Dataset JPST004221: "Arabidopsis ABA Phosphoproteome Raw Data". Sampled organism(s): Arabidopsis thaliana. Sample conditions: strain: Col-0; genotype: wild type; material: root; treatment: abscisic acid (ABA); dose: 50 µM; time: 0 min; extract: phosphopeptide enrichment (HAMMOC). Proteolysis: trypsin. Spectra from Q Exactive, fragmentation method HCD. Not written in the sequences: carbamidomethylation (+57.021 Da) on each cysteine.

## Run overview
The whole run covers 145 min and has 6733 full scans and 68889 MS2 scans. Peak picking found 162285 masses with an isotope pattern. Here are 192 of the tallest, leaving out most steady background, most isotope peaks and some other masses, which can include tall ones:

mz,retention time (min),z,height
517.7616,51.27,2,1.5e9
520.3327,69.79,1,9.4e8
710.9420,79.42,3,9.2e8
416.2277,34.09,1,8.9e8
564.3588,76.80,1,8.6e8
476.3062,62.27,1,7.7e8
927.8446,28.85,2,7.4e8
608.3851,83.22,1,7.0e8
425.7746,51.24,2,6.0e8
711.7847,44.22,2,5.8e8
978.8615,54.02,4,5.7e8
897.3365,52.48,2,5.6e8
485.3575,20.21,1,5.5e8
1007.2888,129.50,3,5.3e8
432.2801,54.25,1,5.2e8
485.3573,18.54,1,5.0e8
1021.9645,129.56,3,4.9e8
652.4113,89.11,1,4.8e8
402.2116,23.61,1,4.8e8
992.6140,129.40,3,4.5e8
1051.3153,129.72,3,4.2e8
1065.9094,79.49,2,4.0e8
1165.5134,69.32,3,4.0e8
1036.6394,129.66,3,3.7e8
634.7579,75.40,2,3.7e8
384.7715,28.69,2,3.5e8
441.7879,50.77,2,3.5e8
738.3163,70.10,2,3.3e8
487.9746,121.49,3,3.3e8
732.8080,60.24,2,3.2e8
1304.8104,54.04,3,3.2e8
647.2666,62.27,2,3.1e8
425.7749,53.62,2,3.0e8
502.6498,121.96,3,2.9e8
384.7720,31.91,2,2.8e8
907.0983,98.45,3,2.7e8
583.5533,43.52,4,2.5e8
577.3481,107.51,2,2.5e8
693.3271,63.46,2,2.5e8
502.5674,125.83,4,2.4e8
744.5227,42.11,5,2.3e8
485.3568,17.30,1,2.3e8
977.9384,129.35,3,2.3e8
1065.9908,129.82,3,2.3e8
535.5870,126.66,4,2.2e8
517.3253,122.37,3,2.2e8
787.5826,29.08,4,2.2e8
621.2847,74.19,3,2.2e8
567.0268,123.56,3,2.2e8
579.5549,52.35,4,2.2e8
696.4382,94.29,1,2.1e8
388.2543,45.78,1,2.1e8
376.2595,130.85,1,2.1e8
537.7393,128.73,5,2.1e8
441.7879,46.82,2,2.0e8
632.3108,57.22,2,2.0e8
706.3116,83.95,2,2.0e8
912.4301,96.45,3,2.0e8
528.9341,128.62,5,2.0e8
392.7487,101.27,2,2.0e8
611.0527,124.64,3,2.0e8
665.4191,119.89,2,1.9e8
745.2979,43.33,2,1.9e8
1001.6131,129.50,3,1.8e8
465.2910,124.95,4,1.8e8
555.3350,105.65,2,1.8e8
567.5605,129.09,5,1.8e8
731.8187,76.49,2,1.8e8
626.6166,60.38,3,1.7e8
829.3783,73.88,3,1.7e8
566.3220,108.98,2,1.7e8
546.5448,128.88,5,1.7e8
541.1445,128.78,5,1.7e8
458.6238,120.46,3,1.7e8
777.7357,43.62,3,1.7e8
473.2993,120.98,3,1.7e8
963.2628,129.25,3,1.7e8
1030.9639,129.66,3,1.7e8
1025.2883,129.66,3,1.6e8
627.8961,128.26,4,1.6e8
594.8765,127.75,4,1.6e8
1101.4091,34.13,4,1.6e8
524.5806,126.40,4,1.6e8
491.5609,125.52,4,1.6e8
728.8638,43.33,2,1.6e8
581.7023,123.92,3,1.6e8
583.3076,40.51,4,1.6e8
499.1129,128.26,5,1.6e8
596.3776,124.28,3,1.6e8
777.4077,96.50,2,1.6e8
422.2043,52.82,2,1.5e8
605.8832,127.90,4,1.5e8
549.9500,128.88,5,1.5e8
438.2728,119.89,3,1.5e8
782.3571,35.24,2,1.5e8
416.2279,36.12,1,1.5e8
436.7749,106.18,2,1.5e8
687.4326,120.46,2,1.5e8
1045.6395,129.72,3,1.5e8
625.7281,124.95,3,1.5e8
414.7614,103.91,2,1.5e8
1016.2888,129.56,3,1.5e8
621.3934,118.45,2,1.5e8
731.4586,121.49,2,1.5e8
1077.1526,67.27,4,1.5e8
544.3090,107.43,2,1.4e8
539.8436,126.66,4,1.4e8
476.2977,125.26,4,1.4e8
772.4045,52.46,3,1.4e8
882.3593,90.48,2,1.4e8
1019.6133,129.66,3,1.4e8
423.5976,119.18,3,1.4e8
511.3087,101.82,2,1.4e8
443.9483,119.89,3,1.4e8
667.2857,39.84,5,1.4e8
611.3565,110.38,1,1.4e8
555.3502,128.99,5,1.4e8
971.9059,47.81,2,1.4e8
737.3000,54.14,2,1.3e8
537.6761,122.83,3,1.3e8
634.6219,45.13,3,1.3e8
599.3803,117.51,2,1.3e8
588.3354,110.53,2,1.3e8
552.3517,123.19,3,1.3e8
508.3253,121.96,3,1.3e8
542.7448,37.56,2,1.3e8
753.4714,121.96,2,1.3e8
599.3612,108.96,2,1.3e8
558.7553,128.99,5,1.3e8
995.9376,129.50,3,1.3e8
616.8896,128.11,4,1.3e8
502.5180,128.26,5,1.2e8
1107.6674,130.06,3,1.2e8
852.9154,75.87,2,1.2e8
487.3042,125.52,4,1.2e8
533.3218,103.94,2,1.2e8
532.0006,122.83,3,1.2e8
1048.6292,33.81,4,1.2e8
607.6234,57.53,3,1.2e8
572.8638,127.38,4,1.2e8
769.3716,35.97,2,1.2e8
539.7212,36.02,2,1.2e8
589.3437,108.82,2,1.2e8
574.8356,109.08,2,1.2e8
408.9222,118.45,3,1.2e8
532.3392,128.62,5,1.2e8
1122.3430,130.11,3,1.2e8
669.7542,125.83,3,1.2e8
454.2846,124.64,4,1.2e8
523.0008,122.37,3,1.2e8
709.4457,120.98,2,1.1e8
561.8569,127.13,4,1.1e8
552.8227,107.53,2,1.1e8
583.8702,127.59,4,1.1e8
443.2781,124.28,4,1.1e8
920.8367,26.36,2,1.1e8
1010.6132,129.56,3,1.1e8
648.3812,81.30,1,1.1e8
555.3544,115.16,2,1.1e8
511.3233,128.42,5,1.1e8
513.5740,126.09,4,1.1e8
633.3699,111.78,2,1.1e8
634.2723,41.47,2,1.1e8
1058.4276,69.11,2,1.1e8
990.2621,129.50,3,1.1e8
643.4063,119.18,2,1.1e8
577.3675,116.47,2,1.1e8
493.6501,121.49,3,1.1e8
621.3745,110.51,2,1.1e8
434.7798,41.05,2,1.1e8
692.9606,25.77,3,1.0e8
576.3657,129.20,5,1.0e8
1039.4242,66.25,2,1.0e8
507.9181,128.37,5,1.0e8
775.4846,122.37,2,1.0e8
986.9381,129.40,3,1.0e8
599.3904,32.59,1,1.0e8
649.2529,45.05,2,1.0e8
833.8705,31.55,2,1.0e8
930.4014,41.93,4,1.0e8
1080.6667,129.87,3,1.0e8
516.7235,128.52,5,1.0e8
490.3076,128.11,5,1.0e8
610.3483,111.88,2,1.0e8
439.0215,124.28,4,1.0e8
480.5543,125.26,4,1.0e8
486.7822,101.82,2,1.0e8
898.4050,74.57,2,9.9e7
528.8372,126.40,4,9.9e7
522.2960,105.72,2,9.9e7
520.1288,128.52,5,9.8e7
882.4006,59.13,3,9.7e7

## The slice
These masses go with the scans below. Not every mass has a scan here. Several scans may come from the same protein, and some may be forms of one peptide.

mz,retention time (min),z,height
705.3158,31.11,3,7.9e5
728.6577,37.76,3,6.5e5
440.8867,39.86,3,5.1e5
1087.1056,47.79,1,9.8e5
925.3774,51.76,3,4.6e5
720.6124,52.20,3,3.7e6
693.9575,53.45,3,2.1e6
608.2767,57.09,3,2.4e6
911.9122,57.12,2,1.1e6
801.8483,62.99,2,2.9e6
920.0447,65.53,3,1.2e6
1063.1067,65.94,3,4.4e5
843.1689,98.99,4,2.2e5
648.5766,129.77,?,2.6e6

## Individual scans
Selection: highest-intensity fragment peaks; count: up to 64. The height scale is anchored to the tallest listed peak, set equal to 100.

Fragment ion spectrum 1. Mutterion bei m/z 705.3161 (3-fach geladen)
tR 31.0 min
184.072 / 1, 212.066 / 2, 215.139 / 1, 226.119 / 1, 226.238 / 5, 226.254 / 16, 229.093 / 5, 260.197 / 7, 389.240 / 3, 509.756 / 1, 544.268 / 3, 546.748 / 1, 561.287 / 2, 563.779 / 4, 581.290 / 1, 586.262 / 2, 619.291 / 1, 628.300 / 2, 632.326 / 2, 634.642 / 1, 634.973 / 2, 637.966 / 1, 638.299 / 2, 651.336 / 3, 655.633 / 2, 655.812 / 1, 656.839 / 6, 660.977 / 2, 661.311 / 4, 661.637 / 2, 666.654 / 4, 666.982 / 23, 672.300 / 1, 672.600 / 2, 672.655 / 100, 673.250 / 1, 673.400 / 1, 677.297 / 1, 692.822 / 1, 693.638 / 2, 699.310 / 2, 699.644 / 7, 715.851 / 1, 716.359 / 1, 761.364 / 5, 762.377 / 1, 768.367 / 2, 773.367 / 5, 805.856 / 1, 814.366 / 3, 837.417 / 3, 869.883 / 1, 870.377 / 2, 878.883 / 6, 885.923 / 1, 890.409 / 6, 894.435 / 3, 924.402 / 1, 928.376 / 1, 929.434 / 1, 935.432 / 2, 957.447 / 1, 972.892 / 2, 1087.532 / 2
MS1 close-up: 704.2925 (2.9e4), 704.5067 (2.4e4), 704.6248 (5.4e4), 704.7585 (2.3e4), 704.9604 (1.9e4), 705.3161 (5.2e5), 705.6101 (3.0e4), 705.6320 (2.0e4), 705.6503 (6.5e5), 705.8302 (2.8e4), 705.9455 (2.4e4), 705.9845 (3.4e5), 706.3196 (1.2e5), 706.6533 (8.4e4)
Candidates, best first: {"NNNKDETIS(+79.97)KEEAGDEIK": "99%"}
Source protein: hypothetical protein (AT9943_LOCUS6168, A0A7G2E6Q3)
Matched peaks:
672.655 p-H3PO4³⁺
260.197 y2
699.644 p-NH3³⁺
878.883 b16-H3PO4²⁺
890.409 y8
761.364 y7
773.367 y14-H3PO4²⁺
229.093 b2
563.779 b10-H3PO4²⁺
651.336 y12-H3PO4²⁺
814.366 b15-H3PO4²⁺
837.417 y15-H3PO4²⁺
894.435 y16-H3PO4²⁺
389.240 y3
632.326 y6
561.287 y5
935.432 b17-H3PO4²⁺
628.300 b11-H3PO4²⁺
699.310 p-H2O³⁺
1087.532 y10-H3PO4
586.262 b5
212.066 b2-NH3
716.359 y13-H3PO4²⁺ 13C
715.851 y13-H3PO4²⁺
692.822 b12-H3PO4²⁺
929.434 b8
215.139 internal TI
509.756 y9²⁺

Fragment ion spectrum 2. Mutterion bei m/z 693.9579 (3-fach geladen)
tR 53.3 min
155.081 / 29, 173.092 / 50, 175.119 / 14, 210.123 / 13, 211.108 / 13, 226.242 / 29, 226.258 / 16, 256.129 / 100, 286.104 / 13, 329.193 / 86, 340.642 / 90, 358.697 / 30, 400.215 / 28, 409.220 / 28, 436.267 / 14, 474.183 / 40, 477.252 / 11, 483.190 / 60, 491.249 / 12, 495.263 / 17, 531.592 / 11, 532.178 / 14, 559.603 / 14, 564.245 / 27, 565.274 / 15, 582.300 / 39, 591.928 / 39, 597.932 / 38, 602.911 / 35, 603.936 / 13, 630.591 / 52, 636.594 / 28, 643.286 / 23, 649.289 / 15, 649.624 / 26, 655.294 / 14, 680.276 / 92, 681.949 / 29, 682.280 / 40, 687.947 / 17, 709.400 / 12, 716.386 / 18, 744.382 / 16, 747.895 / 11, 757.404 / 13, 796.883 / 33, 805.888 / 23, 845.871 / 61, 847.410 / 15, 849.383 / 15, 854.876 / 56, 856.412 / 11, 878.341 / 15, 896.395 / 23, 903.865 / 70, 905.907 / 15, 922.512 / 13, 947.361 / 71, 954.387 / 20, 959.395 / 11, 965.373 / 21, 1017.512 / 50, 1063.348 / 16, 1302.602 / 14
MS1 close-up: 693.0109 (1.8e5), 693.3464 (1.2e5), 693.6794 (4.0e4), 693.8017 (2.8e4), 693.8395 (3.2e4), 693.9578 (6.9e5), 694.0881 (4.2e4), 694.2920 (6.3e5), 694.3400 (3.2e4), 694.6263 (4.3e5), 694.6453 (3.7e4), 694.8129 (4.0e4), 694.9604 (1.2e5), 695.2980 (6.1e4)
Candidates, best first: {"ATTPIRS(+79.97)PISS(+79.97)EPSS(+79.97)PGR": "75%", "ATTPIRS(+79.97)PISS(+79.97)EPS(+79.97)SPGR": "10%", "other": "15%"}
These differ only in where the modification sits.
Source protein: hypothetical protein (AT9943_LOCUS6168, A0A7G2E6Q3)
Matched peaks for the leading candidate:
256.129 b3-H2O
680.276 y6
340.642 y6²⁺
329.193 y3
903.865 y15²⁺
483.190 y9-H3PO4²⁺
854.876 y15-H3PO4²⁺
173.092 b2
1017.512 b9
582.300 y6-H3PO4
602.911 y15³⁺
155.081 b2-H2O
636.594 y16³⁺
965.373 y9-H3PO4
954.387 y16²⁺
687.947 p-H2O³⁺
744.382 internal PIRS(+79.97)PI
1063.348 y9
878.341 y8-H3PO4
175.119 y1
532.178 y9²⁺
1302.602 b12-H3PO4
709.400 b7-H3PO4

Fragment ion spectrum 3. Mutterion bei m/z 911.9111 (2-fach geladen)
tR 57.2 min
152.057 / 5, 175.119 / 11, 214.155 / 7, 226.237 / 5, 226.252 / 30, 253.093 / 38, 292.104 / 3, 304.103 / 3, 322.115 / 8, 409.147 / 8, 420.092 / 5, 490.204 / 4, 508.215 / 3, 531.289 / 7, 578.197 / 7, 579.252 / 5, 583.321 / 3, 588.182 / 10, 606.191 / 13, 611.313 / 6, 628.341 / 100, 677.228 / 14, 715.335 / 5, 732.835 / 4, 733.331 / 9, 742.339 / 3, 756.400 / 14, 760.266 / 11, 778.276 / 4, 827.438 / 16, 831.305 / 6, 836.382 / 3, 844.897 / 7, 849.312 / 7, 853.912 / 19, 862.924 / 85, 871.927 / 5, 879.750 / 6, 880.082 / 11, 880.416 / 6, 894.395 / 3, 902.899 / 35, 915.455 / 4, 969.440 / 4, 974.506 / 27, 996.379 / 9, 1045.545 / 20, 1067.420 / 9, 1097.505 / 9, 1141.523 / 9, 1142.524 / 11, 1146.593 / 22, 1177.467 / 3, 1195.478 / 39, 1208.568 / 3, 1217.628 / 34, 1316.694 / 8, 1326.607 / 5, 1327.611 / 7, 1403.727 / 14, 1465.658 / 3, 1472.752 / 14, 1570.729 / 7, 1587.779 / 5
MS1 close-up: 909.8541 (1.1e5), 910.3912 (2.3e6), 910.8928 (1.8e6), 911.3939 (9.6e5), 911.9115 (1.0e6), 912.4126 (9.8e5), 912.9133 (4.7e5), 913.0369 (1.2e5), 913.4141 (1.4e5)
Candidates, best first: {"HDS(+79.97)SVATAFAQPPSTAR": "98%"}
Source protein: hypothetical protein (AT9943_LOCUS6168, A0A7G2E6Q3)
Matched peaks:
628.341 y6
862.924 p-H3PO4²⁺
1195.478 b11
253.093 b2
902.899 p-H2O²⁺
1217.628 y12
974.506 y9
1146.593 y11
1045.545 y10
827.438 y8
1472.752 y15-H3PO4
1403.727 y14
756.400 y7
677.228 b6
606.191 b5
175.119 y1
760.266 b7-H2O
588.182 b5-H2O
996.379 b9
1097.505 b11-H3PO4
1067.420 b10
322.115 b3-H3PO4
1316.694 y13
409.147 b4-H3PO4
578.197 a5
531.289 y5
849.312 b8
1570.729 y15
831.305 b8-H2O
611.313 y6-NH3
420.092 b3
1587.779 y16-H3PO4
579.252 b6-H3PO4
778.276 b7
969.440 b10-H3PO4
1177.467 b11-H2O
508.215 b5-H3PO4

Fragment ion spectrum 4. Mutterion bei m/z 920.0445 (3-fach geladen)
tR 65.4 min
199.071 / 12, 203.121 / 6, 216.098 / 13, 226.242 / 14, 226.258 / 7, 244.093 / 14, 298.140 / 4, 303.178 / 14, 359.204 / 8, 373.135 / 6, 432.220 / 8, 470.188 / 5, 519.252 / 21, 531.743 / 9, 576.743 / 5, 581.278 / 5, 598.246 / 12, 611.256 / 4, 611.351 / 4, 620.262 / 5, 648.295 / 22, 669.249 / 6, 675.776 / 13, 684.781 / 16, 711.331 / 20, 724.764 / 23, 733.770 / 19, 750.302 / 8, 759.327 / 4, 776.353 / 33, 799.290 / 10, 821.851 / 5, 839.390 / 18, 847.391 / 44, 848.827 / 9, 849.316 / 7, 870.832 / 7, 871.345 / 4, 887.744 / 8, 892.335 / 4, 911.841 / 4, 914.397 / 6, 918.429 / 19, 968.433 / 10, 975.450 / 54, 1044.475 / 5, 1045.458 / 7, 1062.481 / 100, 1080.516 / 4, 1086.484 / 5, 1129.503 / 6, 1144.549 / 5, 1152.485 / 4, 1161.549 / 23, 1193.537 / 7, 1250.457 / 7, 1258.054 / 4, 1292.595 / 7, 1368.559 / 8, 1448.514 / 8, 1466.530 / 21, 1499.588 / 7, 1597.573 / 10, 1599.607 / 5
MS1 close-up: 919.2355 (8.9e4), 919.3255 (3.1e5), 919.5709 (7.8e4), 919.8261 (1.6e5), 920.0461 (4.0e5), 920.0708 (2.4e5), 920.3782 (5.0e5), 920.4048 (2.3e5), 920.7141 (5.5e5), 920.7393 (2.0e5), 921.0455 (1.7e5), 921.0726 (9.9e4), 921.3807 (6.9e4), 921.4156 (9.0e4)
Candidates, best first: {"NPEEQLQES(+79.97)DSEMVSGAAQESEQR": "60%", "PNEEQLQES(+79.97)DSEMVSGAAQESEQR": "35%"}
These differ by one swap of neighbours.
Source protein: Uncharacterized protein (C24_LOCUS18143, A0A5S9XST1), if the peptide is right
Matched peaks for the leading candidate:
1062.481 y10
975.450 y9
847.391 y7
776.353 y6
1161.549 y11
648.295 y5
1466.530 b12
519.252 y4
711.331 b6
918.429 y8
839.390 b7
303.178 y2
216.098 internal SGA
598.246 b5
968.433 b8
1597.573 b13
531.743 y10²⁺
1368.559 b12-H3PO4
1448.514 b12-H2O
432.220 y3
1045.458 y10-NH3
1292.595 y12
1250.457 b10
1499.588 b13-H3PO4
470.188 b4
1044.475 y10-H2O
581.278 y11²⁺
759.327 y6-NH3
1152.485 b10-H3PO4

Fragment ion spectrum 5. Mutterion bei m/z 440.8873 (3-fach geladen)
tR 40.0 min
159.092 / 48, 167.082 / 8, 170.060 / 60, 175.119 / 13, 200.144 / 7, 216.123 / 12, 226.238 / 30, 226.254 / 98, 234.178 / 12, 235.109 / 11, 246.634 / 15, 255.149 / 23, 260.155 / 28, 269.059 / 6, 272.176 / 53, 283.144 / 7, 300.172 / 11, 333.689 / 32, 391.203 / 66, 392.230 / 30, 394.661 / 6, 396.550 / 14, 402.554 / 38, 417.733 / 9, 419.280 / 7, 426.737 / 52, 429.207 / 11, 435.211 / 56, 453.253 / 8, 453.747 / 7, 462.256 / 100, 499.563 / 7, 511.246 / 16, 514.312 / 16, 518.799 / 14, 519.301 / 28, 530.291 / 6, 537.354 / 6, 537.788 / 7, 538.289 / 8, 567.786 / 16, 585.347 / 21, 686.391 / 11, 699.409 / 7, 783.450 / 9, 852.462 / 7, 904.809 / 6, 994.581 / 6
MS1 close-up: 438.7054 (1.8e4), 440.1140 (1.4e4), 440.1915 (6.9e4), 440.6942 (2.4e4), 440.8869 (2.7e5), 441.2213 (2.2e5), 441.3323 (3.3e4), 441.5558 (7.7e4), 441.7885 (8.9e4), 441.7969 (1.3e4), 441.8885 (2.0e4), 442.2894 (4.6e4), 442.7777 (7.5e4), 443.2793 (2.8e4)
Candidates, best first: {"WIAS(+79.97)PTANRPK": "99%"}
Source protein: hypothetical protein (AT9943_LOCUS6168, A0A7G2E6Q3)
Matched peaks:
462.256 y9-H3PO4²⁺
435.211 p-NH3³⁺
272.176 a2
426.737 y8-H3PO4²⁺
159.092 immonium W
392.230 y7²⁺
585.347 y5
511.246 y9²⁺
514.312 y4
567.786 y10²⁺
518.799 y10-H3PO4²⁺
300.172 b2
686.391 y6
783.450 y7
852.462 y8-H3PO4

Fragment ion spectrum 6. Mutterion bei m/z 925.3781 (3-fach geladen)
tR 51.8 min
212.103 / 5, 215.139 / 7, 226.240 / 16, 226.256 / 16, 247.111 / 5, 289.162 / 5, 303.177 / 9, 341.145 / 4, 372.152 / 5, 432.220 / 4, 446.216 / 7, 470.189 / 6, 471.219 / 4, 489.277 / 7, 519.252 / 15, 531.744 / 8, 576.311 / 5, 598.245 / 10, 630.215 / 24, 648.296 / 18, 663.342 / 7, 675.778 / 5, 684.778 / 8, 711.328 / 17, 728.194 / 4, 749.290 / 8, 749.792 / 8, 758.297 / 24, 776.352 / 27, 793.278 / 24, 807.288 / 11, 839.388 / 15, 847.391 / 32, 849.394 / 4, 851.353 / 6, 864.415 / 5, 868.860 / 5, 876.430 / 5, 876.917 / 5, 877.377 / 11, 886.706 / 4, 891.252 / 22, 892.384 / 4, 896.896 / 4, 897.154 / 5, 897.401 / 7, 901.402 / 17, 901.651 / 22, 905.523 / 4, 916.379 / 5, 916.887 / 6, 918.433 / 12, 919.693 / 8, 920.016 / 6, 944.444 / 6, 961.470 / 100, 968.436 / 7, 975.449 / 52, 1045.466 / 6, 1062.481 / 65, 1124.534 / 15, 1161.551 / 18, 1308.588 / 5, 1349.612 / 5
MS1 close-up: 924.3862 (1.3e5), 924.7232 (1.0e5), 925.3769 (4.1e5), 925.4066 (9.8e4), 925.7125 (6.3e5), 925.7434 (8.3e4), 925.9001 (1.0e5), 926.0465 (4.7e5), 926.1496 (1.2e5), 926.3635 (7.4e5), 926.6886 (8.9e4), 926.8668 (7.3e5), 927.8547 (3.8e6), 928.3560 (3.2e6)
Candidates, best first: {"NPEEQLQES(+79.97)DSEM(+15.99)VSGAAQESEQR": "50%", "NPEEQLQESDS(+79.97)EM(+15.99)VSGAAQESEQR": "50%"}
These differ only in where the modification sits.
Source protein: Uncharacterized protein (C24_LOCUS18143, A0A5S9XST1)
Matched peaks for the leading candidate:
1062.481 y10
975.449 y9
847.391 y7
776.352 y6
648.296 y5
1161.551 y11
711.328 b6
901.402 y8-NH3
839.388 b7
519.252 y4
918.433 y8
598.245 b5
303.177 y2
919.693 p-NH3³⁺
531.744 y10²⁺
968.436 b8
470.189 b4
212.103 b2
247.111 internal M(+15.99)V
1308.588 y12
432.220 y3
341.145 b3

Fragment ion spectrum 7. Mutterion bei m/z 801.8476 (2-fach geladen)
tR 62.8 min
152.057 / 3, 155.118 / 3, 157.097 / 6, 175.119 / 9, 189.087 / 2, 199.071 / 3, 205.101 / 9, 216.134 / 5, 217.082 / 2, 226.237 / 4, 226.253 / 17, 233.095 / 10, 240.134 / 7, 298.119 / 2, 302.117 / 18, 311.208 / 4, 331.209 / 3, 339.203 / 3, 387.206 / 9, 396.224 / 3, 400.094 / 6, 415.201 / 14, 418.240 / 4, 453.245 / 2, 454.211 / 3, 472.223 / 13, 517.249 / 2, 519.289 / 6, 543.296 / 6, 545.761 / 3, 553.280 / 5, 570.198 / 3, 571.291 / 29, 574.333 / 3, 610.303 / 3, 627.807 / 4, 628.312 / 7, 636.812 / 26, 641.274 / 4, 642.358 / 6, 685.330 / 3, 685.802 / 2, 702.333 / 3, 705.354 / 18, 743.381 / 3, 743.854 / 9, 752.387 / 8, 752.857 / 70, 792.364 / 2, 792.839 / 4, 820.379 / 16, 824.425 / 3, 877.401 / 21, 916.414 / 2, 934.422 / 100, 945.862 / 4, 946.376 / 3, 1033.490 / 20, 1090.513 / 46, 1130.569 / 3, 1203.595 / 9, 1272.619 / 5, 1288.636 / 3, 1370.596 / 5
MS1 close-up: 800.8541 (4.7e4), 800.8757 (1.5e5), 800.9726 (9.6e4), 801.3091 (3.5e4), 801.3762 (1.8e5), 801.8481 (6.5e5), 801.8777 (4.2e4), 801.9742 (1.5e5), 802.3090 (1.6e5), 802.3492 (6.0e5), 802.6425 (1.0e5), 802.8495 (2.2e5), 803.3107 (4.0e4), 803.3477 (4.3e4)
Candidates, best first: {"TMS(+79.97)LGVGGN(+0.98)GETSGVR": "90%"}
Source protein: GTD-binding domain-containing protein (MYOB12, F4KDE6)
Matched peaks:
934.422 y10
752.857 p-H3PO4²⁺
1090.513 y12
571.291 b6-H3PO4
636.812 y14-H3PO4²⁺
877.401 y9
1033.490 y11
705.354 y7
302.117 b3-H3PO4
820.379 y8
415.201 b4-H3PO4
472.223 b5-H3PO4
233.095 b2
175.119 y1
1203.595 y13
205.101 a2
628.312 b7-H3PO4
519.289 y5
157.097 internal GV
400.094 b3
1272.619 y14-H3PO4
1370.596 y14
418.240 y4
792.839 p-H2O²⁺
570.198 b5
685.330 b8-H3PO4
331.209 y3
702.333 y15-H3PO4²⁺
545.761 y12²⁺
685.802 y14²⁺
916.414 y10-H2O
517.249 y11²⁺
189.087 internal TS

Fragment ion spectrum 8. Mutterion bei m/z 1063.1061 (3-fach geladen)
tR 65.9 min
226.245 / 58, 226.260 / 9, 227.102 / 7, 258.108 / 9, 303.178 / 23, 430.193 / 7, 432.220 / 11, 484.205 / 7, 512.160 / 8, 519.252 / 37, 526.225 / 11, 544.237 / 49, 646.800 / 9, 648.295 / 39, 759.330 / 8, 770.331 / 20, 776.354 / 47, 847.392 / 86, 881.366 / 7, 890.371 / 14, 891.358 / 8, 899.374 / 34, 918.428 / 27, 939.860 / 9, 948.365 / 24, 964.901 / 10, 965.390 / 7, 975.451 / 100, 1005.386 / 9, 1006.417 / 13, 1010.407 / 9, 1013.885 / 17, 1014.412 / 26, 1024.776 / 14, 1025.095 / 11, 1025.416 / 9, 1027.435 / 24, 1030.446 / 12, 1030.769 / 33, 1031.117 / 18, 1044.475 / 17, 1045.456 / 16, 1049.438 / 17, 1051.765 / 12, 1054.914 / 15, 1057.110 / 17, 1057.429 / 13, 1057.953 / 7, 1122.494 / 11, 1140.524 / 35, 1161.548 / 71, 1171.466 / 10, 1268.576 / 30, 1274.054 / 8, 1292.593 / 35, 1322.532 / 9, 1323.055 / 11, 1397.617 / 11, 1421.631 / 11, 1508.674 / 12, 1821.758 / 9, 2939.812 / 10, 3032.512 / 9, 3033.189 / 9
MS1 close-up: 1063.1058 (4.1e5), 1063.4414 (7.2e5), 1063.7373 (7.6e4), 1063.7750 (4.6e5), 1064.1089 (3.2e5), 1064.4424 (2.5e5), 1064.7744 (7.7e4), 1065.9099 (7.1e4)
Candidates, best first: {"DGEKNPEEQLQES(+79.97)DSEMVSGAAQESEQR": "85%", "DGEKNPEEQLQESDS(+79.97)EMVSGAAQESEQR": "15%"}
These differ only in where the modification sits.
Source protein: Uncharacterized protein (C24_LOCUS18143, A0A5S9XST1)
Matched peaks for the leading candidate:
975.451 y9
847.392 y7
1161.548 y11
544.237 b5
776.354 y6
648.295 y5
519.252 y4
1140.524 b10
1292.593 y12
899.374 b8
1268.576 b11
918.428 y8
948.365 b16²⁺
1027.435 b9
303.178 y2
770.331 b7
1044.475 y10-H2O
1057.110 p-H2O³⁺
1013.885 b17²⁺
1045.456 y10-NH3
1054.914 b18-NH3²⁺
1057.429 p-NH3³⁺
1030.446 p-H3PO4³⁺
1508.674 y14
526.225 b5-H2O
1421.631 y13
1397.617 b12
432.220 y3
964.901 b17-H3PO4²⁺
1821.758 y17-H3PO4
258.108 internal EQ
1010.407 b9-NH3
1322.532 y23²⁺
646.800 y12²⁺
759.330 y6-NH3
430.193 b4
1057.953 b19-H3PO4²⁺
484.205 internal PEEQ
881.366 b8-H2O
227.102 internal PE

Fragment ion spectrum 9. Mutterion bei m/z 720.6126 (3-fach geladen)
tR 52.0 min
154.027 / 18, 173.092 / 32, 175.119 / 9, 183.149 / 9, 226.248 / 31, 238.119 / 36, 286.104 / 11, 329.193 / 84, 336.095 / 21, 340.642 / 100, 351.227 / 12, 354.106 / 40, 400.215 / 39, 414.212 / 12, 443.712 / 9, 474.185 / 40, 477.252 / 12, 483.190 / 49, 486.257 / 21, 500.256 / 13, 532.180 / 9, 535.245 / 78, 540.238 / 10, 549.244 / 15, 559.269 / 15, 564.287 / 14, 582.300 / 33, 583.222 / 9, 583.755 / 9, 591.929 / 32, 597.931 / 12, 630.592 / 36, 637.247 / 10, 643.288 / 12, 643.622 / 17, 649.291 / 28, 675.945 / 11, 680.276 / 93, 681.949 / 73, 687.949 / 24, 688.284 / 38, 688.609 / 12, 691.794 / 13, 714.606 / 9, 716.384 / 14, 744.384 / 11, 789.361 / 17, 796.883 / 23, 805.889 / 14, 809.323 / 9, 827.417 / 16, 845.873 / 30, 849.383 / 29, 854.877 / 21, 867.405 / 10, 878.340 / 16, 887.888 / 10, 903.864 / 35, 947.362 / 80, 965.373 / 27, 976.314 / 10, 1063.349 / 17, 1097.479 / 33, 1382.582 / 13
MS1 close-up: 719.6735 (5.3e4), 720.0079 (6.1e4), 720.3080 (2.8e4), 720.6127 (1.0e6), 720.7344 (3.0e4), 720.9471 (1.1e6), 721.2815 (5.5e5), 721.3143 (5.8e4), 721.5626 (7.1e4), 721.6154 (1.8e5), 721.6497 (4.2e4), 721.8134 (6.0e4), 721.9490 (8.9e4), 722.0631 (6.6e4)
Candidates, best first: {"ATT(+79.97)PIRS(+79.97)PISS(+79.97)EPSS(+79.97)PGR": "85%", "ATT(+79.97)PIRS(+79.97)PISS(+79.97)EPS(+79.97)SPGR": "10%"}
These differ only in where the modification sits.
Source protein: hypothetical protein (AT9943_LOCUS6168, A0A7G2E6Q3)
Matched peaks for the leading candidate:
340.642 y6²⁺
680.276 y6
329.193 y3
483.190 y9-H3PO4²⁺
354.106 b3
688.284 p-H3PO4³⁺ 13C
903.864 y15²⁺
1097.479 b9
582.300 y6-H3PO4
173.092 b2
965.373 y9-H3PO4
687.949 p-H3PO4³⁺
336.095 b3-H2O
854.877 y15-H3PO4²⁺
1063.349 y9
789.361 b7-H3PO4
878.340 y8-H3PO4
549.244 b9²⁺
1382.582 b12-H3PO4
500.256 b9-H3PO4²⁺
691.794 b12-H3PO4²⁺
744.384 internal PIRS(+79.97)PI
540.238 b9-H2O²⁺
637.247 y11²⁺
976.314 y8
583.222 y5
175.119 y1
809.323 y7
714.606 p-H2O³⁺
443.712 b8-H3PO4²⁺
532.180 y9²⁺
583.755 b10-H2O²⁺

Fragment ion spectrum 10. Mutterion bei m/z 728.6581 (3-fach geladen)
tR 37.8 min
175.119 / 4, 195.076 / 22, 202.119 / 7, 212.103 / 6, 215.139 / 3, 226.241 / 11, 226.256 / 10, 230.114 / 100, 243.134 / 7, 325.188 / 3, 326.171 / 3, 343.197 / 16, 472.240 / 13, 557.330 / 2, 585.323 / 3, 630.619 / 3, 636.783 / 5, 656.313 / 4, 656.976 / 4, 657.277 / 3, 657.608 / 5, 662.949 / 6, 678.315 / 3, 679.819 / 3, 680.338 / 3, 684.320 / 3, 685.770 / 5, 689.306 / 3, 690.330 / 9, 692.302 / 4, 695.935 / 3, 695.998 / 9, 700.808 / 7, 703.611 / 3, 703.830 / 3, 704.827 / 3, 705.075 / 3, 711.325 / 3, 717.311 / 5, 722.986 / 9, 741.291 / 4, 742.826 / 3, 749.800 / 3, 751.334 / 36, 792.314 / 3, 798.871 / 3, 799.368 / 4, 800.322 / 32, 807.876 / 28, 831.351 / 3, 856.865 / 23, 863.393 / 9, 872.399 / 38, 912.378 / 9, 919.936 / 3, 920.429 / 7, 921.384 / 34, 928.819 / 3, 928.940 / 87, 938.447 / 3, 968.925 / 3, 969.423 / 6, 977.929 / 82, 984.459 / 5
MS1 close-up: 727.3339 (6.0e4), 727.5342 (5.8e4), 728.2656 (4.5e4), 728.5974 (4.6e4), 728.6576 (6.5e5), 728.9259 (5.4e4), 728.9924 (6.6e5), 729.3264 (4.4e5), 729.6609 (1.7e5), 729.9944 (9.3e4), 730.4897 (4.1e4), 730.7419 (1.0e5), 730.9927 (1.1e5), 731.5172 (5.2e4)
Candidates, best first: {"TQLEITQNNQEEEERS(+79.97)R": "90%"}
Source protein: Trihelix transcription factor ASIL1 (ASIL1, Q9SYG2)
Matched peaks:
230.114 b2
928.940 y15-H3PO4²⁺
977.929 y15²⁺
872.399 y14-H3PO4²⁺
751.334 y12-H3PO4²⁺
921.384 y14²⁺
800.322 y12²⁺
807.876 y13-H3PO4²⁺
856.865 y13²⁺
343.197 b3
472.240 b4
912.378 y14-H2O²⁺
695.998 p-H3PO4³⁺
722.986 p-NH3³⁺
243.134 internal LE
202.119 a2
700.808 y11-H3PO4²⁺
969.423 y15-NH3²⁺
212.103 b2-H2O
685.770 y10²⁺
636.783 y10-H3PO4²⁺
175.119 y1
741.291 y11-NH3²⁺
215.139 internal IT
968.925 y15-H2O²⁺
325.188 b3-H2O
749.800 y11²⁺
326.171 b3-NH3
585.323 b5
557.330 a5

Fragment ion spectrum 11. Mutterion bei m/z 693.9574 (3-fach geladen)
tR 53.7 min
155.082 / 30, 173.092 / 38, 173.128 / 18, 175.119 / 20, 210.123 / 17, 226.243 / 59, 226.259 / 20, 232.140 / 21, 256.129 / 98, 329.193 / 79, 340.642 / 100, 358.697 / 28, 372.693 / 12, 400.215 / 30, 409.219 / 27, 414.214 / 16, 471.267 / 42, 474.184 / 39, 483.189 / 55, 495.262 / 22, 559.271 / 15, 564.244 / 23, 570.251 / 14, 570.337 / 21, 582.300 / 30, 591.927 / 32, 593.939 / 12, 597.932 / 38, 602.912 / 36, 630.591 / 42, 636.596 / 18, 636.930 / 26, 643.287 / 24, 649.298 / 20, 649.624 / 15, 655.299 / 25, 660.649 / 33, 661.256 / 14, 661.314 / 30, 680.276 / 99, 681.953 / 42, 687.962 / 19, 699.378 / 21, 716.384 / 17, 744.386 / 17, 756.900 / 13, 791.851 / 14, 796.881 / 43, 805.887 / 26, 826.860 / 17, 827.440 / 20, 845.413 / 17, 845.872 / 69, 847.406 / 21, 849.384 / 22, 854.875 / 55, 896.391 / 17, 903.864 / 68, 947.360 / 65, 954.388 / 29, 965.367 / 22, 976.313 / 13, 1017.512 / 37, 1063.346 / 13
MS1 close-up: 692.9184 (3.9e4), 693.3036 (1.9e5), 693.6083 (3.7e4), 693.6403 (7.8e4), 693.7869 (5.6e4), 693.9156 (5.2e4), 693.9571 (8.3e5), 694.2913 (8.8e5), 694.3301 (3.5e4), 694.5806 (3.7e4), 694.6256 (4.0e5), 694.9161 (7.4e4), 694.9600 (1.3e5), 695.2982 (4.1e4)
Relative to scan 9, this peptide measures about 79.97 Da lighter. The peaks in common include scan 9's b2, y1, y3, y6, y6²⁺, y8, y9 and y15²⁺. Shifted by that mass: that scan's b9 to 1017.512.
Candidates, best first: {"ATTPIRS(+79.97)PISS(+79.97)EPSS(+79.97)PGR": "70%", "ATTPIRS(+79.97)PISS(+79.97)EPS(+79.97)SPGR": "10%", "ATTPIRS(+79.97)PIS(+79.97)SEPSS(+79.97)PGR": "5%"}
These differ only in where the modification sits.
Source protein: hypothetical protein (AT9943_LOCUS6168, A0A7G2E6Q3)
Matched peaks for the leading candidate:
340.642 y6²⁺
680.276 y6
256.129 b3-H2O
329.193 y3
903.864 y15²⁺
483.189 y9-H3PO4²⁺
854.875 y15-H3PO4²⁺
173.092 b2
1017.512 b9
602.912 y15³⁺
582.300 y6-H3PO4
155.082 b2-H2O
954.388 y16²⁺
636.930 y16³⁺ 13C
965.367 y9-H3PO4
232.140 y2
175.119 y1
636.596 y16³⁺
1063.346 y9
976.313 y8

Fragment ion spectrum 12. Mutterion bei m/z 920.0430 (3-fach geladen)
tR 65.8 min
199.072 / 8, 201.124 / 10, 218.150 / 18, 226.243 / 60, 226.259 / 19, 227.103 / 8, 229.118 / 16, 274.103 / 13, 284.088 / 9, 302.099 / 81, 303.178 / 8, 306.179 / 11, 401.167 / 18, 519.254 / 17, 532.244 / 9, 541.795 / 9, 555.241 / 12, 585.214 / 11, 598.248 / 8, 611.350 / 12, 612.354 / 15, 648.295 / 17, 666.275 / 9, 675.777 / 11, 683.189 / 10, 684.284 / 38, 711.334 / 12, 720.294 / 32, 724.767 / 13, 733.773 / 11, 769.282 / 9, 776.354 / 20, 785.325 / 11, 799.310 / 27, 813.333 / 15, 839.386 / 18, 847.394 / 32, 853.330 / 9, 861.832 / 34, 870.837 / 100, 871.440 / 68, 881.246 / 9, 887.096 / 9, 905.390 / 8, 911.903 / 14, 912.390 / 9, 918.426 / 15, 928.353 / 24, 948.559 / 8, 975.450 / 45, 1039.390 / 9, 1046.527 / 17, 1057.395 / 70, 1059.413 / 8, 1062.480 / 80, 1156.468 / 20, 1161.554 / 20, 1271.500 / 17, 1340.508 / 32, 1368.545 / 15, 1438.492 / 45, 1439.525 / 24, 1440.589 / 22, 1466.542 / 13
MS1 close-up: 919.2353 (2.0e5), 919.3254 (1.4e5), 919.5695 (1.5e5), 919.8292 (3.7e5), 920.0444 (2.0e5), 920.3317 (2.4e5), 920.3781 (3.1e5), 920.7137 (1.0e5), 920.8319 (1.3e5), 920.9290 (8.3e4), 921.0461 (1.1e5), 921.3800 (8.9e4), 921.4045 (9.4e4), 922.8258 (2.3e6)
Relative to scan 8, this peptide measures about 429.19 Da lighter. Recurring here: scan 8's y2, y4, y5, y6, y7, y8, y9 and y11. Shifted by that mass: scan 8's b9 to 598.248 (b5 here), b10 to 711.334 (b6 here), b11 to 839.386 (b7 here).
Candidates, best first: {"NPEEQLQES(+79.97)DSEMVSGAAQESEQR": "60%", "NPEEQLQESDS(+79.97)EMVSGAAQESEQR": "40%"}
These differ only in where the modification sits.
Source protein: Uncharacterized protein (C24_LOCUS18143, A0A5S9XST1)
Matched peaks for the leading candidate:
1062.480 y10
975.450 y9
847.394 y7
776.354 y6
1161.554 y11
839.386 b7
648.295 y5
519.254 y4
918.426 y8
1368.545 b12-H3PO4
1466.542 b12
711.334 b6
598.248 b5
303.178 y2

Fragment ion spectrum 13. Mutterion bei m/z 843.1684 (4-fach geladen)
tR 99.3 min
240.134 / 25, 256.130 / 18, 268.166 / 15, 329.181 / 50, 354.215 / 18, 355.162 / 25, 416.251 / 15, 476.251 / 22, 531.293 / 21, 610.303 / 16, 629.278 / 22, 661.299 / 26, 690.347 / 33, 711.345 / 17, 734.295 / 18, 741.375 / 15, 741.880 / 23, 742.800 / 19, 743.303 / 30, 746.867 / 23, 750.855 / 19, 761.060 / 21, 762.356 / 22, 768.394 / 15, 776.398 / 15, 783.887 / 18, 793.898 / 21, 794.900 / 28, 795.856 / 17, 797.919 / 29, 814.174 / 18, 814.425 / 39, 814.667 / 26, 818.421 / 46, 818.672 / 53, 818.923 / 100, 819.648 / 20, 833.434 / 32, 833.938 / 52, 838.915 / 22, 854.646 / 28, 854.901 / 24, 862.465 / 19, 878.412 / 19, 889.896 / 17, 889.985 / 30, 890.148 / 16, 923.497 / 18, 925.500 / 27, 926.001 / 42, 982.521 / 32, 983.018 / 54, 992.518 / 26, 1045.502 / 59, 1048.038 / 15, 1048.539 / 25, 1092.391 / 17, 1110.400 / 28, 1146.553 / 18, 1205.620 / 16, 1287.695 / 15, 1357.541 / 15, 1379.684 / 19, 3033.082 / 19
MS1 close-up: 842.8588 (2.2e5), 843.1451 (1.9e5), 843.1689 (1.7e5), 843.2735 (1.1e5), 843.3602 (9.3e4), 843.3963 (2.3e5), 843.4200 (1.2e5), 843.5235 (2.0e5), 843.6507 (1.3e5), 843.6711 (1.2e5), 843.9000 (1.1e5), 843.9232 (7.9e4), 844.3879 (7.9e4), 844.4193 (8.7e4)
Candidates, best first: {"KPQPGLSSQS(+79.97)PSMNALALVVHTPSVTGGGGSGNR at M+1": "80%", "other": "20%"}
Source protein: Trihelix transcription factor ASIL1 (ASIL1, Q9SYG2), if the peptide is right
Matched peaks:
818.923 p-H3PO4⁴⁺ 13C2
1045.502 y12
983.018 y21²⁺ 13C
818.672 p-H3PO4⁴⁺ 13C
833.938 y18²⁺ 13C
818.421 p-H3PO4⁴⁺
926.001 y20²⁺ 13C
982.521 y21²⁺
833.434 y18²⁺
889.985 y19²⁺
797.919 y17²⁺
925.500 y20²⁺
661.299 y8
992.518 b10-H3PO4
1048.539 y22²⁺ 13C
741.880 y16²⁺ 13C
746.867 b15-H3PO4²⁺
629.278 b12-NH3²⁺
762.356 y9
838.915 b17-H3PO4²⁺
354.215 b3
1146.553 y13
923.497 b9
795.856 b15²⁺
711.345 b14-H3PO4²⁺
1205.620 b24-H3PO4²⁺
741.375 y16²⁺
268.166 internal PGL
1048.038 y22²⁺

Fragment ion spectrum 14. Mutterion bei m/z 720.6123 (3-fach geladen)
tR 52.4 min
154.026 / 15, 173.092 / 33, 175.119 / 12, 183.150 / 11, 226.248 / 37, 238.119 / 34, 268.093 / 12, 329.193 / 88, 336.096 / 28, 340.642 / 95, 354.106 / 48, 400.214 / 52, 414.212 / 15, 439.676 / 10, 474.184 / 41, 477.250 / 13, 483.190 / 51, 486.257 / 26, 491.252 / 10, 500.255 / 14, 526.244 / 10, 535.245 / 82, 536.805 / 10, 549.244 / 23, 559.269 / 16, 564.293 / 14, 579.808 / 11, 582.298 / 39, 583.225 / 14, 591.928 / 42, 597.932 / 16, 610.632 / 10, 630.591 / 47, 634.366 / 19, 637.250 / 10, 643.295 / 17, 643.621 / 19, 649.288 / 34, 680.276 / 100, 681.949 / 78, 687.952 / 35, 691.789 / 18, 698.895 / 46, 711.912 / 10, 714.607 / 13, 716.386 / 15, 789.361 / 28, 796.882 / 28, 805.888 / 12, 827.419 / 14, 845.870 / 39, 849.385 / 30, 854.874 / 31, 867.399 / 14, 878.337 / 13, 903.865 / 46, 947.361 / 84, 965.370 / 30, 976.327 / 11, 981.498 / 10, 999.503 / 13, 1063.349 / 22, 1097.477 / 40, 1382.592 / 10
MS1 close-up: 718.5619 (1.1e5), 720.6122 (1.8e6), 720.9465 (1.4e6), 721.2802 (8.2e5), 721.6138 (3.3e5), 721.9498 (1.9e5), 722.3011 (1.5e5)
The same precursor as scan 9 and at about the same time. The peaks in common include scan 9's y1, y3, y5, y6, y6²⁺, y9, y11²⁺ and y15²⁺.
Candidates, best first: {"ATT(+79.97)PIRS(+79.97)PISS(+79.97)EPSS(+79.97)PGR": "85%", "ATT(+79.97)PIRS(+79.97)PISS(+79.97)EPS(+79.97)SPGR": "10%"}
These differ only in where the modification sits.
Source protein: hypothetical protein (AT9943_LOCUS6168, A0A7G2E6Q3)
Matched peaks for the leading candidate:
680.276 y6
340.642 y6²⁺
329.193 y3
483.190 y9-H3PO4²⁺
354.106 b3
903.865 y15²⁺
1097.477 b9
582.298 y6-H3PO4
687.952 p-H3PO4³⁺
173.092 b2
854.874 y15-H3PO4²⁺
965.370 y9-H3PO4
789.361 b7-H3PO4
336.096 b3-H2O
549.244 b9²⁺
1063.349 y9
691.789 b12-H3PO4²⁺
500.255 b9-H3PO4²⁺
583.225 y5
878.337 y8-H3PO4
999.503 b9-H3PO4
714.607 p-H2O³⁺
175.119 y1
637.250 y11²⁺
439.676 y8-H3PO4²⁺

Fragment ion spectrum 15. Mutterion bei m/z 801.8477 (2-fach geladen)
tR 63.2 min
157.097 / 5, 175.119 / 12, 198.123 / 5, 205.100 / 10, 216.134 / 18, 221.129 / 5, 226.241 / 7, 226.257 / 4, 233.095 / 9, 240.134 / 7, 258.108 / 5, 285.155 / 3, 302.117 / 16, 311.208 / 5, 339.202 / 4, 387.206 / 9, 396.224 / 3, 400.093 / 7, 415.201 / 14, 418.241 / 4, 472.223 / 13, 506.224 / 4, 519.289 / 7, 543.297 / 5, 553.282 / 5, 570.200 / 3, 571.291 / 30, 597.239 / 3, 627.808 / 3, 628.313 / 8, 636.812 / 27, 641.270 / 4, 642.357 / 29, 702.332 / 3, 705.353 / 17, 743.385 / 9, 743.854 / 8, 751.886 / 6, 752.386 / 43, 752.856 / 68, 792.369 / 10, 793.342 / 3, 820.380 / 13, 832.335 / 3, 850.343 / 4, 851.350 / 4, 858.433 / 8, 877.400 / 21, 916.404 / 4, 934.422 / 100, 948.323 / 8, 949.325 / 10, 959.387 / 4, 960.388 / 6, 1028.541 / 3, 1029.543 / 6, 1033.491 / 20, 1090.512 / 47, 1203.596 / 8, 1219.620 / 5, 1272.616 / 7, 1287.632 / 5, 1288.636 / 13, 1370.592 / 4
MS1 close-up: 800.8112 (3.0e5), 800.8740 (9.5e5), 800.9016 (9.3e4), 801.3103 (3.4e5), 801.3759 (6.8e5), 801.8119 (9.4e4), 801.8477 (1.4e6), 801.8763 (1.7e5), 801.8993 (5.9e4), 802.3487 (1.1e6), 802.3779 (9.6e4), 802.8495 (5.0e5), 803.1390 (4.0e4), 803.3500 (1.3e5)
The same precursor as scan 7 and at about the same time. The peaks in common include scan 7's y7, y8, y9, y10, y11, y12, y13 and y14.
Candidates, best first: {"TMS(+79.97)LGVGGN(+0.98)GETSGVR": "90%"}
Source protein: GTD-binding domain-containing protein (MYOB12, F4KDE6)
Matched peaks:
934.422 y10
752.856 p-H3PO4²⁺
1090.512 y12
571.291 b6-H3PO4
636.812 y14-H3PO4²⁺
877.400 y9
1033.491 y11
705.353 y7
302.117 b3-H3PO4
415.201 b4-H3PO4
472.223 b5-H3PO4
820.380 y8
175.119 y1
205.100 a2
233.095 b2
1203.596 y13
628.313 b7-H3PO4
519.289 y5
1272.616 y14-H3PO4
400.093 b3
157.097 internal GV
1370.592 y14
418.241 y4
916.404 y10-H2O
702.332 y15-H3PO4²⁺
570.200 b5

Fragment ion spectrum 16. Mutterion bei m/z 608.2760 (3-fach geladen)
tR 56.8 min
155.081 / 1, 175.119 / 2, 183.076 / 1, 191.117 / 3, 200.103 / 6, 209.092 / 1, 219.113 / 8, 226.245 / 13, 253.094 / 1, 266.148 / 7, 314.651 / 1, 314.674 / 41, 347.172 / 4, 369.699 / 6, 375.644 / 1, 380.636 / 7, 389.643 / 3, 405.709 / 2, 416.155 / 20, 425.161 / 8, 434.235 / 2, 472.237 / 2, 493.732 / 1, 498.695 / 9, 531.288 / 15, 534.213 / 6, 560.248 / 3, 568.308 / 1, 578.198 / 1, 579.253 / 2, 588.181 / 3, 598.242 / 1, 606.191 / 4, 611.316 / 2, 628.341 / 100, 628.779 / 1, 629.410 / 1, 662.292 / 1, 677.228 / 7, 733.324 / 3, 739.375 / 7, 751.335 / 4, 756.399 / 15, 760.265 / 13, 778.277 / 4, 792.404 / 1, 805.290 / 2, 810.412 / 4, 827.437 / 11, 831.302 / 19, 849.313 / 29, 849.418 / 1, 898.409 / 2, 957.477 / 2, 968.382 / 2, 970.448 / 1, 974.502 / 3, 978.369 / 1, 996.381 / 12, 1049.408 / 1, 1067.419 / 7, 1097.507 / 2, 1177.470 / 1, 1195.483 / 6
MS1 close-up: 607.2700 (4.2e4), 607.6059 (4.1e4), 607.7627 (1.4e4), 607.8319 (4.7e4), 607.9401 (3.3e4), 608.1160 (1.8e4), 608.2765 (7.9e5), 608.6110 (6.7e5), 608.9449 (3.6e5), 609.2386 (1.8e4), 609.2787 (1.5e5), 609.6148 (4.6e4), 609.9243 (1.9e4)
Same neutral mass as scan 3, at another charge and at about the same time. Shared peaks include that scan's b10, b11, y1, y5, y6, y7, y8 and y9.
Candidates, best first: {"HDS(+79.97)SVATAFAQPPSTAR": "75%", "HDSS(+79.97)VATAFAQPPSTAR": "25%"}
These differ only in where the modification sits.
Source protein: hypothetical protein (AT9943_LOCUS6168, A0A7G2E6Q3)
Matched peaks for the leading candidate:
628.341 y6
314.674 y6²⁺
849.313 b8
416.155 b8-H2O²⁺
831.302 b8-H2O
531.288 y5
756.399 y7
760.265 b7-H2O
996.381 b9
827.437 y8
498.695 b9²⁺
425.161 b8²⁺
219.113 internal AF
380.636 b7-H2O²⁺
739.375 y7-NH3
1067.419 b10
266.148 y5²⁺
677.228 b6
534.213 b10²⁺
200.103 internal AQ
369.699 y7-H2O²⁺
1195.483 b11
778.277 b7
606.191 b5
751.335 b8-H3PO4
347.172 internal FAQ
810.412 y8-NH3
974.502 y9
191.117 internal AF-CO
389.643 b7²⁺
588.181 b5-H2O
434.235 y4
611.316 y6-NH3
898.409 b9-H3PO4
175.119 y1
1097.507 b11-H3PO4
968.382 a9
957.477 y9-NH3
405.709 y8-NH3²⁺
579.253 b6-H3PO4
978.369 b9-H2O
578.198 a5
1049.408 b10-H2O
1177.470 b11-H2O
598.242 b11²⁺
253.094 b2

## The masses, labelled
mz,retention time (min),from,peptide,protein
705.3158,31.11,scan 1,NNNKDETIS(+79.97)KEEAGDEIK,hypothetical protein (A0A7G2E6Q3)
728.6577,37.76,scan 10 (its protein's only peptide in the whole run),TQLEITQNNQEEEERS(+79.97)R,ASIL1 (rests on one peptide)
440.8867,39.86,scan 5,WIAS(+79.97)PTANRPK,hypothetical protein (A0A7G2E6Q3)
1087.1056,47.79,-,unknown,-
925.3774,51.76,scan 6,NPEEQLQES(+79.97)DSEM(+15.99)VSGAAQESEQR (site uncertain),Uncharacterized protein (A0A5S9XST1)
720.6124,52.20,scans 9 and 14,ATT(+79.97)PIRS(+79.97)PISS(+79.97)EPSS(+79.97)PGR (site uncertain),hypothetical protein (A0A7G2E6Q3)
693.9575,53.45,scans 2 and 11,ATTPIRS(+79.97)PISS(+79.97)EPSS(+79.97)PGR (site uncertain),hypothetical protein (A0A7G2E6Q3)
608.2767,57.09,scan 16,HDS(+79.97)SVATAFAQPPSTAR (site uncertain),hypothetical protein (A0A7G2E6Q3)
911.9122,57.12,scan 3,HDS(+79.97)SVATAFAQPPSTAR,hypothetical protein (A0A7G2E6Q3)
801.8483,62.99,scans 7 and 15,TMS(+79.97)LGVGGN(+0.98)GETSGVR,MYOB12
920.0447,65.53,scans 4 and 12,NPEEQLQES(+79.97)DSEMVSGAAQESEQR (uncertain),"Uncharacterized protein (A0A5S9XST1), if the peptide is right"
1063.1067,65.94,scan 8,DGEKNPEEQLQES(+79.97)DSEMVSGAAQESEQR (site uncertain),Uncharacterized protein (A0A5S9XST1)
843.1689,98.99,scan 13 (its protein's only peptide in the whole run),KPQPGLSSQS(+79.97)PSMNALALVVHTPSVTGGGGSGNR at M+1 (uncertain),"ASIL1, if the peptide is right (rests on one peptide)"
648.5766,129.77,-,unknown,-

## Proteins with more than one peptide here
- Scans 1, 2, 3, 5, 9, 11, 14 and 16: 4 peptides of hypothetical protein (AT9943_LOCUS6168, A0A7G2E6Q3). These scans cover residues 145-155, 245-261, 289-306 and 972-989 of its 1644 residues.
- Scans 6, 8 and 12: 2 peptides of Uncharacterized protein (C24_LOCUS18143, A0A5S9XST1). These scans cover residues 282-309 of its 492 residues. Scan 4 may belong here too.